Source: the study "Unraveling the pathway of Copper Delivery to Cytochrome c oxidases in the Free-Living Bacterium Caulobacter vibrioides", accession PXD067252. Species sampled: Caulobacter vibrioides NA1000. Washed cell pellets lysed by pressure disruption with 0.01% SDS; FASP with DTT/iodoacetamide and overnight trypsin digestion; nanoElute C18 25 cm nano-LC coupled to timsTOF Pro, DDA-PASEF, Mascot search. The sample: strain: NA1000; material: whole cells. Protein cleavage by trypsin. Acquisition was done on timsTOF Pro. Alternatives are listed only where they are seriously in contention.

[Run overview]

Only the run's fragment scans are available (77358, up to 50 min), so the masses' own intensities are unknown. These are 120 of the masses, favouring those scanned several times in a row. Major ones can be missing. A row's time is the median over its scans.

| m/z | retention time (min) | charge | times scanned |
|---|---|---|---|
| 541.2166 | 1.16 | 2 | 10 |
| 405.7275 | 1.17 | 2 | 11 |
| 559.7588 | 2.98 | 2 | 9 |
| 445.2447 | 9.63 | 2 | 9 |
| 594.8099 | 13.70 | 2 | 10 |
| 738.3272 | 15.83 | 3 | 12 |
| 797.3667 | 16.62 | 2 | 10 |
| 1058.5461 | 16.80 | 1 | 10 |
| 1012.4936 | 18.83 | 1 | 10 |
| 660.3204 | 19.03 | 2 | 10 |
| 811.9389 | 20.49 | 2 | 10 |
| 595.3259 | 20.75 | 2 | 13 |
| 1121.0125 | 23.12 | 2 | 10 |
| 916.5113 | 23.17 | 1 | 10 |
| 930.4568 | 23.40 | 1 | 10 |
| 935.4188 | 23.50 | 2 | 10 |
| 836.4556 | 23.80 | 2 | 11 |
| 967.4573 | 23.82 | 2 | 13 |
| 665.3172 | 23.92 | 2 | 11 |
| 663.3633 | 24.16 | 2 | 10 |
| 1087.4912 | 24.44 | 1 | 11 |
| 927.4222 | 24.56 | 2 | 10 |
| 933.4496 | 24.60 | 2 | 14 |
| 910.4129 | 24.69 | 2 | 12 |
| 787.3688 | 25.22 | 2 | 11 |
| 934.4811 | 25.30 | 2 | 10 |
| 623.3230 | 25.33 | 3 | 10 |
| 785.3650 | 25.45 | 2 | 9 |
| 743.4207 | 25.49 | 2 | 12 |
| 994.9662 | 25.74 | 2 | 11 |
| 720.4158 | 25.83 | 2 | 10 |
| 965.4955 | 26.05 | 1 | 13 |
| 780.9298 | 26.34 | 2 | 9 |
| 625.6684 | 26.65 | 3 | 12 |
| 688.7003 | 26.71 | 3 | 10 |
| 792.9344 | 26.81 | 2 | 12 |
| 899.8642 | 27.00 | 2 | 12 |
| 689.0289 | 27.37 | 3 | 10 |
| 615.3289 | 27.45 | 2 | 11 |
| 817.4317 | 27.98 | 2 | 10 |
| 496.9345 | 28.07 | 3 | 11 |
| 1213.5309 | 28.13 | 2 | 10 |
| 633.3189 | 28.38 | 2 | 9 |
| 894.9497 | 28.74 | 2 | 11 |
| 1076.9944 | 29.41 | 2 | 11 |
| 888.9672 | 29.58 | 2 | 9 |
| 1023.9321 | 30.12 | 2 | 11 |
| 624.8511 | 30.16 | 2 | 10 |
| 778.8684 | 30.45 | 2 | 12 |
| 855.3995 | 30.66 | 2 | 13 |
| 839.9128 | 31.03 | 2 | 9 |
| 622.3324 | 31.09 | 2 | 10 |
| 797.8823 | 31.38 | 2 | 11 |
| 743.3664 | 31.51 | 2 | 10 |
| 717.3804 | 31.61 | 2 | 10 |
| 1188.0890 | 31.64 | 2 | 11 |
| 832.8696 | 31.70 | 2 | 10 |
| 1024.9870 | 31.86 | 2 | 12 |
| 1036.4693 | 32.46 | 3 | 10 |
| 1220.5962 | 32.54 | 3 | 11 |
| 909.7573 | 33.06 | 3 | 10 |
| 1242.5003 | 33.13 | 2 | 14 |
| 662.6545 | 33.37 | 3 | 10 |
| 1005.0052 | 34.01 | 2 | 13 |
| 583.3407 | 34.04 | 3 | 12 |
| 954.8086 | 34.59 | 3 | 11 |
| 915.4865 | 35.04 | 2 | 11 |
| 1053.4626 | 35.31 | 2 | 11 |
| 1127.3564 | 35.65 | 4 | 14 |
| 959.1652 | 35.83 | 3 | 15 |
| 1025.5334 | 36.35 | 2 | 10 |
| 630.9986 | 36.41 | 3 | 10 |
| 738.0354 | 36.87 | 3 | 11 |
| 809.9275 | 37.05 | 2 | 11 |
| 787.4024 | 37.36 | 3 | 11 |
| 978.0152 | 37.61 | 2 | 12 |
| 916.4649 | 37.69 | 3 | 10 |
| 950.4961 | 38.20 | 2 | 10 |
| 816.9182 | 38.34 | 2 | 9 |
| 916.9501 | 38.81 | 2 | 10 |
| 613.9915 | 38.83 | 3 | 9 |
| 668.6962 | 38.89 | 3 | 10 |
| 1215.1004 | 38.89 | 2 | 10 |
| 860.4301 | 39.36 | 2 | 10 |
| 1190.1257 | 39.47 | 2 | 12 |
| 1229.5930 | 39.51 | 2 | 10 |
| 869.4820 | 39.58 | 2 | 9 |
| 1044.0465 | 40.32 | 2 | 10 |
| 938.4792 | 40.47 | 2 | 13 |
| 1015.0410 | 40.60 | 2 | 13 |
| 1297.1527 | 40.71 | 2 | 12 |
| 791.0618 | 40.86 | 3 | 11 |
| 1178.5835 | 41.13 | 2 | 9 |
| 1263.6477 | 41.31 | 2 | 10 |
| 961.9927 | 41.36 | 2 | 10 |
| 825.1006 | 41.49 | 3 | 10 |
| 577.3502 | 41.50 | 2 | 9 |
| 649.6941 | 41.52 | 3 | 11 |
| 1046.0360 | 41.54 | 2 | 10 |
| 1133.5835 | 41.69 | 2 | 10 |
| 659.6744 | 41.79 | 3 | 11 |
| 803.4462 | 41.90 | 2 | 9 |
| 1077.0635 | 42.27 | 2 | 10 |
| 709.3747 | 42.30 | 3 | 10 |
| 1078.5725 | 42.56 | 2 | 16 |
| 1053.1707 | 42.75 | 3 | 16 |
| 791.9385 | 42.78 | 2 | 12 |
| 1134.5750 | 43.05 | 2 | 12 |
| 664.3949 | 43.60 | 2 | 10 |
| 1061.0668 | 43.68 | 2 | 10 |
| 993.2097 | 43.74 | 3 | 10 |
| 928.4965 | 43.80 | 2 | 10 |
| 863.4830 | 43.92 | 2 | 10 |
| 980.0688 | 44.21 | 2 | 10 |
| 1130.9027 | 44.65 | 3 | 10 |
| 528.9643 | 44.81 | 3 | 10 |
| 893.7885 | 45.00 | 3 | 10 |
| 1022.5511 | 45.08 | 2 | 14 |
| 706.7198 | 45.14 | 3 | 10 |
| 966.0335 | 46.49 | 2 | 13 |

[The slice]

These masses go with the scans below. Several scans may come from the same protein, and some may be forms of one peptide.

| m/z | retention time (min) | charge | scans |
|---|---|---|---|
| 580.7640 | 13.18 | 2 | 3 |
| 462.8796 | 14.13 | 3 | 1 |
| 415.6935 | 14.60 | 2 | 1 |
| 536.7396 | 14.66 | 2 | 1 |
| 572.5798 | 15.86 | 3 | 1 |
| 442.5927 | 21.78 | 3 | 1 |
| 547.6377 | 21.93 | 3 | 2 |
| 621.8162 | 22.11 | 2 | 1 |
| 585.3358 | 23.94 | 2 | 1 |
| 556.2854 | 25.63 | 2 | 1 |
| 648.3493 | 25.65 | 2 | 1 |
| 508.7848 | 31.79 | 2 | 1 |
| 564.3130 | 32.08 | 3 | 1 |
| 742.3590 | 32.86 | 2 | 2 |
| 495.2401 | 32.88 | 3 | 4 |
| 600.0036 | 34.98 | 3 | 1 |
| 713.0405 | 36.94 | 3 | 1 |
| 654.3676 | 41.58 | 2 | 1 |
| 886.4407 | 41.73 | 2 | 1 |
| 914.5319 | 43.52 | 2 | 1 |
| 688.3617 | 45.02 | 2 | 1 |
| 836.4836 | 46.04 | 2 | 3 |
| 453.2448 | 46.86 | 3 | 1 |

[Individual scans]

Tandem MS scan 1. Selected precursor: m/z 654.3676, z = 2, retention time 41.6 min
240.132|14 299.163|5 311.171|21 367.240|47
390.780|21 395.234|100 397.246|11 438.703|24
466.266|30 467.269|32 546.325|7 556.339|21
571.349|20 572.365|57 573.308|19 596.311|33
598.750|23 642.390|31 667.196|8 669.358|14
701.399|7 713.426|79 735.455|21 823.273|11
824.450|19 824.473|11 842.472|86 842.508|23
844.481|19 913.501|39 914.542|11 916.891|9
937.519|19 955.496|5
Putative peptide: (pyro)-QVALAEAAPVSLR - 90%
Source protein: Glycosyltransferase hfsG (hfsG, A0A0H3C998)
Fragment annotation: 571.349 is y5, 642.390 is y6, 713.426 is y7, 842.472 is y8, 913.501 is y9, 395.234 is b4, 466.266 is b5, 824.473 is y8-H2O, 240.132 is int(AAP)

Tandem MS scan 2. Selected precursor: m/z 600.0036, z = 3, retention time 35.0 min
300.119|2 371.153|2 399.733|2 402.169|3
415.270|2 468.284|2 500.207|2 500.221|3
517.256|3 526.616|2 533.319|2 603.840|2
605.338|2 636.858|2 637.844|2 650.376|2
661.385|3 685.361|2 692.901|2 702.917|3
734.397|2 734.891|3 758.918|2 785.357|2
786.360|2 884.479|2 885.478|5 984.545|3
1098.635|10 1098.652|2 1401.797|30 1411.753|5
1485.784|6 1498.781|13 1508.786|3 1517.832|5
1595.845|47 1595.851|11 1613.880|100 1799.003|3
Putative peptide: AIPDFRPGDTLRVNVK - 90%
Source protein: Large ribosomal subunit protein bL19 (rplS, P58167)
Fragment annotation: 415.270 is y7(2+), 1098.635 is y10, 1401.797 is y12, 758.918 is y13(2+), 1613.880 is y14, 984.545 is y9-NH3, 692.901 is y12-NH3(2+), 1595.851 is y14-H2O

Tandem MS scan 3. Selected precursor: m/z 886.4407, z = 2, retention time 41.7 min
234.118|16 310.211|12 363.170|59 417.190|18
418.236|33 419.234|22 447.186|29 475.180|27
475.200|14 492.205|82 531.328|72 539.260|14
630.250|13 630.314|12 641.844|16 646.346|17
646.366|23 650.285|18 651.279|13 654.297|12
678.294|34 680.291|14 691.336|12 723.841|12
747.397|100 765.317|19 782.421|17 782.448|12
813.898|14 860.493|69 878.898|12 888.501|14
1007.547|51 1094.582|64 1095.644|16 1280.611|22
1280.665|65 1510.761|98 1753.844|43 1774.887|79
Putative peptide: FNTEWSFLTDLKDR - 99%
Source protein: Patatin-like phospholipase (CCNA_03494, A0A0H3CD81)
Fragment annotation: 418.236 is y3, 531.328 is y4, 646.346 is y5, 747.397 is y6, 860.493 is y7, 1007.547 is y8, 1094.582 is y9, 1280.665 is y10, 1510.761 is y12, 363.170 is b3, 492.205 is b4, 678.294 is b5, 765.317 is b6, 475.180 is b4-NH3

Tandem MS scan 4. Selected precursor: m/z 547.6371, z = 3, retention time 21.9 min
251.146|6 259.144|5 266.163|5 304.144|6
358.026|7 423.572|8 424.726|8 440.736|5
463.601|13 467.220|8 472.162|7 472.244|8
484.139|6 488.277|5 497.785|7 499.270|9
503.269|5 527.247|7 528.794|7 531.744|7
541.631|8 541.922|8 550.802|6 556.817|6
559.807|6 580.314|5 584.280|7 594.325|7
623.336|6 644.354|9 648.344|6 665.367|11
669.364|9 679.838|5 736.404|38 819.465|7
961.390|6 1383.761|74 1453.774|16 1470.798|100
Putative peptide: GISPHRPNLNTGLHK - 90%
Source protein: Uncharacterized protein (CCNA_00906, A0A0H3C6S5)
Fragment annotation: 669.364 is y6, 1383.761 is y12, 1470.798 is y13, 594.325 is b11(2+), 266.163 is y2-H2O, 488.277 is y9-H2O(2+), 1453.774 is y13-NH3, 541.631 is precursor-H2O(3+)

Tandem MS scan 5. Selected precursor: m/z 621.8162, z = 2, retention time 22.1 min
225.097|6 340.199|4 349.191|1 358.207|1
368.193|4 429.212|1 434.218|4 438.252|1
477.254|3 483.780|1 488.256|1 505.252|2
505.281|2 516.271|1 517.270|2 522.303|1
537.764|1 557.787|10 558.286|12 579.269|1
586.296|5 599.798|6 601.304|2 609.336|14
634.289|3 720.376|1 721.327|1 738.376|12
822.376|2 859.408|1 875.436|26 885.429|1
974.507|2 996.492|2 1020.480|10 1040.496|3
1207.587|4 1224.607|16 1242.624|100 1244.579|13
Putative peptide: AGT(-h2o)GVHESFTVR - 90%
Source protein: Large ribosomal subunit protein bL19 (rplS, P58167)
Fragment annotation: 522.303 is y4, 609.336 is y5, 738.376 is y6, 875.436 is y7, 974.507 is y8, 516.271 is y9(2+), 557.787 is y10(2+), 586.296 is y11(2+), 368.193 is b5, 505.252 is b6, 634.289 is b7, 721.327 is b8, 358.207 is y3-NH3, 505.281 is y4-NH3, 429.212 is y7-H2O(2+), 340.199 is a5, 477.254 is a6, 1242.624 is precursor, 558.286 is y10(2+) isotope

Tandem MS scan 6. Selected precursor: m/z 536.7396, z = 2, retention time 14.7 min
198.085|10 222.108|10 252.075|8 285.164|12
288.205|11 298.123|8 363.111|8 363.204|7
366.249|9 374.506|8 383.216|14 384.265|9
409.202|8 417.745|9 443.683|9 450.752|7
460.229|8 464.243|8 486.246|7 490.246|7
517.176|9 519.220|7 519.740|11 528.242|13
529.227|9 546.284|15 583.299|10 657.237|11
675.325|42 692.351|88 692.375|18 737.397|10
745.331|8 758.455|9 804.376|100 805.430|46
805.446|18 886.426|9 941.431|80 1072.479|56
Putative peptide: MHEEEEIR - 99%
Source protein: GntR family transcriptional regulator (B7Z12_02685, A0A258DDB3)
Fragment annotation: 288.205 is y2, 546.284 is y4, 675.325 is y5, 804.376 is y6, 941.431 is y7, 517.176 is int(EEEE)

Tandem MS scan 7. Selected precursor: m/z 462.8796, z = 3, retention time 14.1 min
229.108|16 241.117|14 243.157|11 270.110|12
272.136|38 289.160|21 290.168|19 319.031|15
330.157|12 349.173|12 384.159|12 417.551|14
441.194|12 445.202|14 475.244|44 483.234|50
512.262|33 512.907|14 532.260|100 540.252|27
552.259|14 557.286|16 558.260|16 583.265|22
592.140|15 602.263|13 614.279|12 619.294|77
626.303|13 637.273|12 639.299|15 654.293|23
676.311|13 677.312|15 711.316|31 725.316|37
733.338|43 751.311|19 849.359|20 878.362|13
Putative peptide: GGRPDGNGGSGWNR - 99%
Source protein: Nickel/cobalt transporter regulator (CCNA_02205, A0A0H3C9T6)
Fragment annotation: 289.160 is y2, 475.244 is y3, 532.260 is y4, 619.294 is y5, 676.311 is y6, 733.338 is y7, 483.234 is b5, 540.252 is b6, 654.293 is b7, 711.316 is b8, 272.136 is y2-NH3, 602.263 is y5-NH3, 637.273 is b7-NH3, 751.311 is b9-NH3, 243.157 is a3, 626.303 is a7, 270.110 is int(PDG)

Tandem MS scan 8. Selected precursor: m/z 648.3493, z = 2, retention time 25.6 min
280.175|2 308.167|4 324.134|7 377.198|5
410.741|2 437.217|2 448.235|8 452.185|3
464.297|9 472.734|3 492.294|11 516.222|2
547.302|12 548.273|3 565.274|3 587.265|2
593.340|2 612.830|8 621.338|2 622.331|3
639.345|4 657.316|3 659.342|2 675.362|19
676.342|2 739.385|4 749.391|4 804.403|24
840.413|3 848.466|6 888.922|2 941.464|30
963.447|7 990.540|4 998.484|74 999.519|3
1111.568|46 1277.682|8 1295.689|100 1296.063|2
Putative peptide: ALIGHEQVAAMR - 99%
Source protein: Methyltransferase (CCNA_01069, A0A0H3C8J9)
Fragment annotation: 377.198 is y3, 448.235 is y4, 547.302 is y5, 675.362 is y6, 804.403 is y7, 941.464 is y8, 998.484 is y9, 1111.568 is y10, 612.830 is y11(2+), 492.294 is b5, 621.338 is b6, 749.391 is b7, 848.466 is b8, 990.540 is b10, 464.297 is a5, 593.340 is a6, 639.345 is precursor-H2O(2+), 1295.689 is precursor, 437.217 is int(IGHE)

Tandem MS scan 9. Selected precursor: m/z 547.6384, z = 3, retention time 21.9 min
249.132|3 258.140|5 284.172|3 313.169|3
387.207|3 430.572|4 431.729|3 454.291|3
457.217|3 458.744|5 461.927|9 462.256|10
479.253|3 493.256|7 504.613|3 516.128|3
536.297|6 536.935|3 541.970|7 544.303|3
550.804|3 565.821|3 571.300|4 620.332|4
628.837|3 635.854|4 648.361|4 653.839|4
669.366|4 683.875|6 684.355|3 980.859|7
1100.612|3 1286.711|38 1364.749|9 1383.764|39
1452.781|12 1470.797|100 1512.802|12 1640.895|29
Same precursor as scan 4 and at about the same time. Shared peaks include that scan's y6, y12 and y13.
Putative peptide: GISPHRPNLNTGLHK - 90%
Source protein: Uncharacterized protein (CCNA_00906, A0A0H3C6S5)
Fragment annotation: 284.172 is y2, 669.366 is y6, 1286.711 is y11, 1383.764 is y12, 461.927 is y12(3+), 1470.797 is y13, 648.361 is b6, 683.875 is y12-NH3(2+), 1452.781 is y13-H2O, 1640.895 is precursor

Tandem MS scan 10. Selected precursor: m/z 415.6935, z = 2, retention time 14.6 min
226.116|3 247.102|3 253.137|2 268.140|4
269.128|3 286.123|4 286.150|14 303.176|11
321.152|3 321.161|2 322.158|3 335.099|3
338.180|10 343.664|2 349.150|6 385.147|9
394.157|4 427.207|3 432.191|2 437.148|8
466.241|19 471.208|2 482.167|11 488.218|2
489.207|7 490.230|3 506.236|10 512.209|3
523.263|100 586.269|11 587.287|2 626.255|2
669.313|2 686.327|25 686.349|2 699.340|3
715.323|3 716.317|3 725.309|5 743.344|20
Putative peptide: SGYGQYR - 99%
Source protein: Nickel/cobalt transporter regulator (CCNA_02205, A0A0H3C9T6)
Fragment annotation: 338.180 is y2, 466.241 is y3, 523.263 is y4, 686.327 is y5, 343.664 is y5(2+), 743.344 is y6, 321.152 is y2-NH3, 506.236 is y4-NH3, 349.150 is int(YGQ), 512.209 is int(YGQY)

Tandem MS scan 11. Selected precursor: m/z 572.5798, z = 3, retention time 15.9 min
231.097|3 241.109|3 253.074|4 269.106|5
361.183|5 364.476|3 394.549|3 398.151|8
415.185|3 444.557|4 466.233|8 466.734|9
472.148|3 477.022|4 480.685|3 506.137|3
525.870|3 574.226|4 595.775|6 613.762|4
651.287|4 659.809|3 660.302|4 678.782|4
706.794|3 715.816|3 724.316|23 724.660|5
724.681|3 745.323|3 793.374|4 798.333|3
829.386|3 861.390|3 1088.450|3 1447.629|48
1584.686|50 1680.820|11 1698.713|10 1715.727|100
Putative peptide: MHEEEEIRGEDADR - 90%
Source protein: GntR family transcriptional regulator (B7Z12_02685, A0A258DDB3)
Fragment annotation: 361.183 is y3, 466.233 is y8(2+), 1447.629 is y12, 724.316 is y12(2+), 1584.686 is y13, 269.106 is b2, 398.151 is b3, 651.287 is y11-NH3(2+), 715.816 is y12-NH3(2+), 241.109 is a2, 1715.727 is precursor, 466.734 is y8(2+) isotope

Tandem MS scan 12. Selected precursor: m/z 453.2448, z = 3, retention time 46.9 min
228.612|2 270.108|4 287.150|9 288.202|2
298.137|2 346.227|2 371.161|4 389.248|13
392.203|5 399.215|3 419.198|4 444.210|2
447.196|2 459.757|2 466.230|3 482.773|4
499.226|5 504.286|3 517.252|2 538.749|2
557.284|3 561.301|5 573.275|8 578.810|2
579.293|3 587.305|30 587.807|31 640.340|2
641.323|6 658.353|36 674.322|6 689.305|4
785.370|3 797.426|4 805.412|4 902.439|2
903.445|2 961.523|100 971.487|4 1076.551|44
Putative peptide: AIPDFRPGDTLR - 99%
Source protein: Large ribosomal subunit protein bL19 (rplS, P58167)
Fragment annotation: 288.202 is y2, 389.248 is y3, 504.286 is y4, 561.301 is y5, 658.353 is y6, 961.523 is y8, 1076.551 is y9, 587.305 is y10(2+), 797.426 is b7, 399.215 is b7(2+), 640.340 is y6-H2O, 641.323 is y6-NH3, 270.108 is int(PGD), 587.807 is y10(2+) isotope

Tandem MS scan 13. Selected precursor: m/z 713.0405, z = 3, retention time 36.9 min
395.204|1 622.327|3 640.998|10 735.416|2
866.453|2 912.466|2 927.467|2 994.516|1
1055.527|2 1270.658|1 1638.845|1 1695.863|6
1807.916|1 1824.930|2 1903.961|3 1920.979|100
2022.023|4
Putative peptide: unidentified
A peptide near this m/z would explain some peaks: ITPQGYREPVQMINLGYR/3 at m/z 712.37, with 395.204 is y3, 622.327 is y5, 735.416 is y6, 866.453 is y7, 994.516 is y8, 1638.845 is y13, 1695.863 is y14, 1920.979 is y16, 2022.023 is y17

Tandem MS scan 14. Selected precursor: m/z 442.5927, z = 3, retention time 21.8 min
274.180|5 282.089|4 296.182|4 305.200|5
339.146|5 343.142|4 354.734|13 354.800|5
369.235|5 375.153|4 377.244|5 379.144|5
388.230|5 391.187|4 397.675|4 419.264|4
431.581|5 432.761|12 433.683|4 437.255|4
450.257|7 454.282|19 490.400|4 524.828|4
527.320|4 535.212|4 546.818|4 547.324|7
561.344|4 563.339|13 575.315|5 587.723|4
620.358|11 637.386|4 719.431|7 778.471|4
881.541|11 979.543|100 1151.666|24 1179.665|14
Putative peptide: RRPGIGVQDLSK - 90%
Source protein: MarR-family transcriptional regulator (CCNA_03025, A0A0H3CC21)
Fragment annotation: 637.386 is b6, 432.761 is b8(2+), 979.543 is b9, 546.818 is b10(2+), 1179.665 is b11, 296.182 is b2-NH3, 450.257 is b4-NH3, 563.339 is b5-NH3, 620.358 is b6-NH3, 719.431 is b7-NH3, 1151.666 is a11

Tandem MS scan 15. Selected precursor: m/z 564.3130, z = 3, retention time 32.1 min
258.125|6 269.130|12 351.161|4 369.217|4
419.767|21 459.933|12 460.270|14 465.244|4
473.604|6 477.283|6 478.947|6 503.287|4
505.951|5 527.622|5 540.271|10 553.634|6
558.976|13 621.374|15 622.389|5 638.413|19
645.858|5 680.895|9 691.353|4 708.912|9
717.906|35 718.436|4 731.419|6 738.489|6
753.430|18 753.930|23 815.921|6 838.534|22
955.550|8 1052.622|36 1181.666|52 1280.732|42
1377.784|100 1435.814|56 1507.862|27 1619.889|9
Putative peptide: ANAGPVEVDTVPLRPR - 99%
Source protein: Uncharacterized protein (CCNA_00906, A0A0H3C6S5)
Fragment annotation: 638.413 is y5, 838.534 is y7, 419.767 is y7(2+), 477.283 is y8(2+), 1052.622 is y9, 1181.666 is y10, 1280.732 is y11, 1377.784 is y12, 717.906 is y13(2+), 753.430 is y14(2+), 1619.889 is y15, 621.374 is y5-NH3, 680.895 is y12-NH3(2+), 708.912 is y13-H2O(2+), 540.271 is int(PVEVD), 753.930 is y14(2+) isotope

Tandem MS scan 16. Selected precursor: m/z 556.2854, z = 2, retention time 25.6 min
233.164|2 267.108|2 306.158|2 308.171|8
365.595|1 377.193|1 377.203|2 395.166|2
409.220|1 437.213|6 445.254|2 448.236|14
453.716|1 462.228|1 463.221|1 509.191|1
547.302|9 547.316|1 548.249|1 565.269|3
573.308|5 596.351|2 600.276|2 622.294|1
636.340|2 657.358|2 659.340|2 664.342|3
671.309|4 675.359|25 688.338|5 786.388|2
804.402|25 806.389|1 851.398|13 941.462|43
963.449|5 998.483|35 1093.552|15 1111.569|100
Against scan 8, this peptide measures about 184.13 Da lighter. Recurring here: scan 8's y3, y4, y5, y6, y7, y8 and y9. Shifted by that mass: scan 8's b5 to 308.171 (b3 here), b6 to 437.213 (b4 here), b7 to 565.269 (b5 here), b8 to 664.342 (b6 here).
Putative peptide: IGHEQVAAMR - 99%
Source protein: Methyltransferase (CCNA_01069, A0A0H3C8J9)
Fragment annotation: 306.158 is y2, 377.193 is y3, 448.236 is y4, 547.302 is y5, 675.359 is y6, 804.402 is y7, 941.462 is y8, 998.483 is y9, 308.171 is b3, 437.213 is b4, 565.269 is b5, 664.342 is b6, 786.388 is y7-H2O, 462.228 is y8-H2O(2+), 548.249 is b5-NH3, 409.220 is a4, 1111.569 is precursor, 267.108 is int(HE), 395.166 is int(HEQ)

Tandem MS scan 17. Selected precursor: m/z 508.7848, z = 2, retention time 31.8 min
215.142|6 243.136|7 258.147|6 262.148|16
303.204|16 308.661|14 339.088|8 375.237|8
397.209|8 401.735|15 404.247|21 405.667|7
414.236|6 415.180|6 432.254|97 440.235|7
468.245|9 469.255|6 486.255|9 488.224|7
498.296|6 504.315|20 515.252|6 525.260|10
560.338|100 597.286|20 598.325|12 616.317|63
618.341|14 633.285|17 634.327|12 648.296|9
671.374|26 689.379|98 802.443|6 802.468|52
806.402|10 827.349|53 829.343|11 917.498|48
Putative peptide: not identified

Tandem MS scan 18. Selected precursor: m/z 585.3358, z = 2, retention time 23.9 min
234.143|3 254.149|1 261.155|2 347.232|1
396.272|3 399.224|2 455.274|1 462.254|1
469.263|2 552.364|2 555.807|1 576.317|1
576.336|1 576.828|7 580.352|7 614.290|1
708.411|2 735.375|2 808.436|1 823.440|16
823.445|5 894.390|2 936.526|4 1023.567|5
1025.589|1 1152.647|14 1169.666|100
Putative peptide: RPGIGVQDLSK - 99%
Source protein: MarR-family transcriptional regulator (CCNA_03025, A0A0H3CC21)
Fragment annotation: 234.143 is y2, 347.232 is y3, 462.254 is y4, 580.352 is b6, 708.411 is b7, 823.440 is b8, 936.526 is b9, 1023.567 is b10, 576.336 is precursor-H2O(2+), 576.828 is precursor-NH3(2+), 1169.666 is precursor

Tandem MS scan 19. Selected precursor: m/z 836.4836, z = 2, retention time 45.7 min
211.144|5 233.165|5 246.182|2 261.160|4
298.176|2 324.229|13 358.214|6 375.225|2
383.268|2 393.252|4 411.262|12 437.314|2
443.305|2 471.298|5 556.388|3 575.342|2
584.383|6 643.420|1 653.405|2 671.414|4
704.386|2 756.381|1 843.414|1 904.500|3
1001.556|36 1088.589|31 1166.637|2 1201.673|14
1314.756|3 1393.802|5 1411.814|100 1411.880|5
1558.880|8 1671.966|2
Putative peptide: LFPLLSPSIESIEVK - 99%
Source protein: Large ribosomal subunit protein bL19 (rplS, P58167)
Fragment annotation: 246.182 is y2, 375.225 is y3, 575.342 is y5, 704.386 is y6, 904.500 is y8, 1001.556 is y9, 1088.589 is y10, 1201.673 is y11, 1314.756 is y12, 1411.814 is y13, 1558.880 is y14, 261.160 is b2, 358.214 is b3, 471.298 is b4, 584.383 is b5, 671.414 is b6, 1393.802 is y13-H2O, 653.405 is b6-H2O, 233.165 is a2, 443.305 is a4, 556.388 is a5, 643.420 is a6, 1671.966 is precursor, 211.144 is int(PL), 298.176 is int(LSP), 324.229 is int(PLL), 411.262 is int(PLLS)

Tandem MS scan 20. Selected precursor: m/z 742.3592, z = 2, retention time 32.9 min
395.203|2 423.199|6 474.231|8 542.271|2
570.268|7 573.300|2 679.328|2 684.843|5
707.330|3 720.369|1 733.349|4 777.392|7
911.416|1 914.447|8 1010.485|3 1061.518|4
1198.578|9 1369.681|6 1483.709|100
Putative peptide: DGIHFHGFVPSDR - 99%
Source protein: GT1-family glycosyltransferase (CCNA_00469, A0A0H3C3T2)
Fragment annotation: 474.231 is y4, 573.300 is y5, 720.369 is y6, 777.392 is y7, 914.447 is y8, 1061.518 is y9, 1198.578 is y10, 684.843 is y12(2+), 423.199 is b4, 570.268 is b5, 707.330 is b6, 911.416 is b8, 1010.485 is b9, 395.203 is a4, 542.271 is a5, 679.328 is a6, 733.349 is precursor-H2O(2+), 1483.709 is precursor

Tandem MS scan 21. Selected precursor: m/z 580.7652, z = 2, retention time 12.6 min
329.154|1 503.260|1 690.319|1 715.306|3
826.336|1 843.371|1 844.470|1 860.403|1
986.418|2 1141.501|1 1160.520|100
Putative peptide: GGWQGGDRGDR - 90%
Source protein: Nickel/cobalt transporter regulator (CCNA_02205, A0A0H3C9T6)
Fragment annotation: 503.260 is y4, 860.403 is y8, 986.418 is b10, 329.154 is y3-H2O, 715.306 is y7-NH3, 843.371 is y8-NH3, 1160.520 is precursor

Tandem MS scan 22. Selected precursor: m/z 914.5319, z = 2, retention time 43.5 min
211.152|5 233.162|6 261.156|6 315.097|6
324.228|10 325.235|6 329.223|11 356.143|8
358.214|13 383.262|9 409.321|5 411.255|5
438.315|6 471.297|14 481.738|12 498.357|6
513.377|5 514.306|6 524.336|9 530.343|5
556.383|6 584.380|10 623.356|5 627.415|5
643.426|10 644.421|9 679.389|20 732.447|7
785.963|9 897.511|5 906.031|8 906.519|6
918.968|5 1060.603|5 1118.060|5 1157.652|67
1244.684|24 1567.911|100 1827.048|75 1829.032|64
Against scan 19, this peptide measures about 156.10 Da heavier. Recurring here: that scan's b2, b3, b4 and b5. Moved by the same mass: that scan's y8 to 1060.603 (y9 here), y9 to 1157.652 (y10 here), y10 to 1244.684 (y11 here), y13 to 1567.911 (y14 here).
Putative peptide: LFPLLSPSIESIEVKR - 90%
Source protein: Large ribosomal subunit protein bL19 (rplS, P58167)
Fragment annotation: 644.421 is y5, 1060.603 is y9, 1157.652 is y10, 1244.684 is y11, 679.389 is y12(2+), 1567.911 is y14, 261.156 is b2, 358.214 is b3, 471.297 is b4, 584.380 is b5, 514.306 is y4-NH3, 233.162 is a2, 556.383 is a5, 906.031 is precursor-NH3(2+), 324.228 is int(PLL)

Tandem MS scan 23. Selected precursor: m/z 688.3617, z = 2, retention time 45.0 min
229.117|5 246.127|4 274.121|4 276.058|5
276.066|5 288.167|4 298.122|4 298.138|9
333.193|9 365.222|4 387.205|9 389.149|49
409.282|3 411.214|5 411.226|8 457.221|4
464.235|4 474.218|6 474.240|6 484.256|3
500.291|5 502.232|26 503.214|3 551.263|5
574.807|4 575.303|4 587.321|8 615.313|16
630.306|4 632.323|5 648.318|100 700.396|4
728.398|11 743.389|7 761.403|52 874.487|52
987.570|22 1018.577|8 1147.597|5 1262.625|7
Putative peptide: IDC(cam)LLLPSMWK - 99%
Source protein: GT1-family glycosyltransferase (CCNA_00469, A0A0H3C3T2)
Fragment annotation: 333.193 is y2, 464.235 is y3, 551.263 is y4, 648.318 is y5, 761.403 is y6, 874.487 is y7, 987.570 is y8, 1147.597 is y9, 1262.625 is y10, 229.117 is b2, 389.149 is b3, 502.232 is b4, 615.313 is b5, 728.398 is b6, 630.306 is y5-H2O, 743.389 is y6-H2O, 474.240 is a4, 587.321 is a5, 246.127 is int(C(cam)L-CO), 274.121 is int(C(cam)L), 276.066 is int(DC(cam)), 387.205 is int(C(cam)LL), 500.291 is int(C(cam)LLL)

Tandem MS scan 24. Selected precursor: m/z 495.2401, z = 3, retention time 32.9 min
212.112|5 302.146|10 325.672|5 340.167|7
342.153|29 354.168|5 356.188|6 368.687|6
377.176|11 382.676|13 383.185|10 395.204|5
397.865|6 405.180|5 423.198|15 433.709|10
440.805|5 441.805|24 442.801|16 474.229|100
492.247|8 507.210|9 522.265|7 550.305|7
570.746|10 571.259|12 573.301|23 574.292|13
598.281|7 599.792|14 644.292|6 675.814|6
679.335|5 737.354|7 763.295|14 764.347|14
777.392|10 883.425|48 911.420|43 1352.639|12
Same neutral mass as scan 20, in a different charge state and at about the same time. The peaks in common include scan 20's b4, b8, y4, y5 and y7.
Putative peptide: DGIHFHGFVPSDR - 99%
Source protein: GT1-family glycosyltransferase (CCNA_00469, A0A0H3C3T2)
Fragment annotation: 377.176 is y3, 474.229 is y4, 573.301 is y5, 777.392 is y7, 599.792 is y10(2+), 423.198 is b4, 354.168 is b6(2+), 764.347 is b7, 382.676 is b7(2+), 911.420 is b8, 522.265 is y9-H2O(2+), 405.180 is b4-H2O, 395.204 is a4, 883.425 is a8

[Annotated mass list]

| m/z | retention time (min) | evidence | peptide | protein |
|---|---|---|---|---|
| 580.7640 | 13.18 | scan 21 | GGWQGGDRGDR | Nickel/cobalt transporter regulator (A0A0H3C9T6) |
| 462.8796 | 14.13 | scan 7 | GGRPDGNGGSGWNR | Nickel/cobalt transporter regulator (A0A0H3C9T6) |
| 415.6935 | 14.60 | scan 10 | SGYGQYR | Nickel/cobalt transporter regulator (A0A0H3C9T6) |
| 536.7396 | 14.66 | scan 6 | MHEEEEIR | GntR family transcriptional regulator (A0A258DDB3) |
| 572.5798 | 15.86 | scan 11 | MHEEEEIRGEDADR | GntR family transcriptional regulator (A0A258DDB3) |
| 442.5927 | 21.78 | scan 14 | RRPGIGVQDLSK | MarR-family transcriptional regulator (A0A0H3CC21) |
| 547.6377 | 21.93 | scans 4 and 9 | GISPHRPNLNTGLHK | Uncharacterized protein (A0A0H3C6S5) |
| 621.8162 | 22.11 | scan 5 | AGT(-h2o)GVHESFTVR | rplS |
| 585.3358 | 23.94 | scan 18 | RPGIGVQDLSK | MarR-family transcriptional regulator (A0A0H3CC21) |
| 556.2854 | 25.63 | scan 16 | IGHEQVAAMR | Methyltransferase (A0A0H3C8J9) |
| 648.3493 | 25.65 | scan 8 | ALIGHEQVAAMR | Methyltransferase (A0A0H3C8J9) |
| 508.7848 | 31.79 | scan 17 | unknown | - |
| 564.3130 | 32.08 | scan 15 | ANAGPVEVDTVPLRPR | Uncharacterized protein (A0A0H3C6S5) |
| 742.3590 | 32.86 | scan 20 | DGIHFHGFVPSDR | GT1-family glycosyltransferase (A0A0H3C3T2) |
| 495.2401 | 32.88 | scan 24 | DGIHFHGFVPSDR | GT1-family glycosyltransferase (A0A0H3C3T2) |
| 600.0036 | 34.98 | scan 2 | AIPDFRPGDTLRVNVK | rplS |
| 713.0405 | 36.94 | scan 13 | unknown | - |
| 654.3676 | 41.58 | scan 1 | (pyro)-QVALAEAAPVSLR | hfsG |
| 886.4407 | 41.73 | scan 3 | FNTEWSFLTDLKDR | Patatin-like phospholipase (A0A0H3CD81) |
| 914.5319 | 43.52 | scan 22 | LFPLLSPSIESIEVKR | rplS |
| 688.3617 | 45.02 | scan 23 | IDC(cam)LLLPSMWK | GT1-family glycosyltransferase (A0A0H3C3T2) |
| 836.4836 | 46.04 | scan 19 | LFPLLSPSIESIEVK | rplS |
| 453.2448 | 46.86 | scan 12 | AIPDFRPGDTLR | rplS |

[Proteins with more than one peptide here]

- Scans 2, 5, 12, 19 and 22: 5 peptides of Large ribosomal subunit protein bL19 (rplS, P58167). These scans cover residues 22-37, 57-68 and 79-94 of its 131 residues.
- Scans 4, 9 and 15: 2 peptides of Uncharacterized protein (CCNA_00906, A0A0H3C6S5). These scans cover residues 70-84 and 118-133 of its 304 residues.
- Scans 6 and 11: 2 peptides of GntR family transcriptional regulator (B7Z12_02685, A0A258DDB3). These scans cover residues 126-139 of its 249 residues.
- Scans 7, 10 and 21: 3 peptides of Nickel/cobalt transporter regulator (CCNA_02205, A0A0H3C9T6). These scans cover residues 59-69, 117-130 and 213-219 of its 318 residues.
- Scans 8 and 16: 2 peptides of Methyltransferase (CCNA_01069, A0A0H3C8J9). These scans cover residues 305-316 of its 511 residues.
- Scans 14 and 18: 2 peptides of MarR-family transcriptional regulator (CCNA_03025, A0A0H3CC21). These scans cover residues 63-74 of its 168 residues.
- Scans 20, 23 and 24: 2 peptides of GT1-family glycosyltransferase (CCNA_00469, A0A0H3C3T2). These scans cover residues 276-288 and 296-306 of its 407 residues.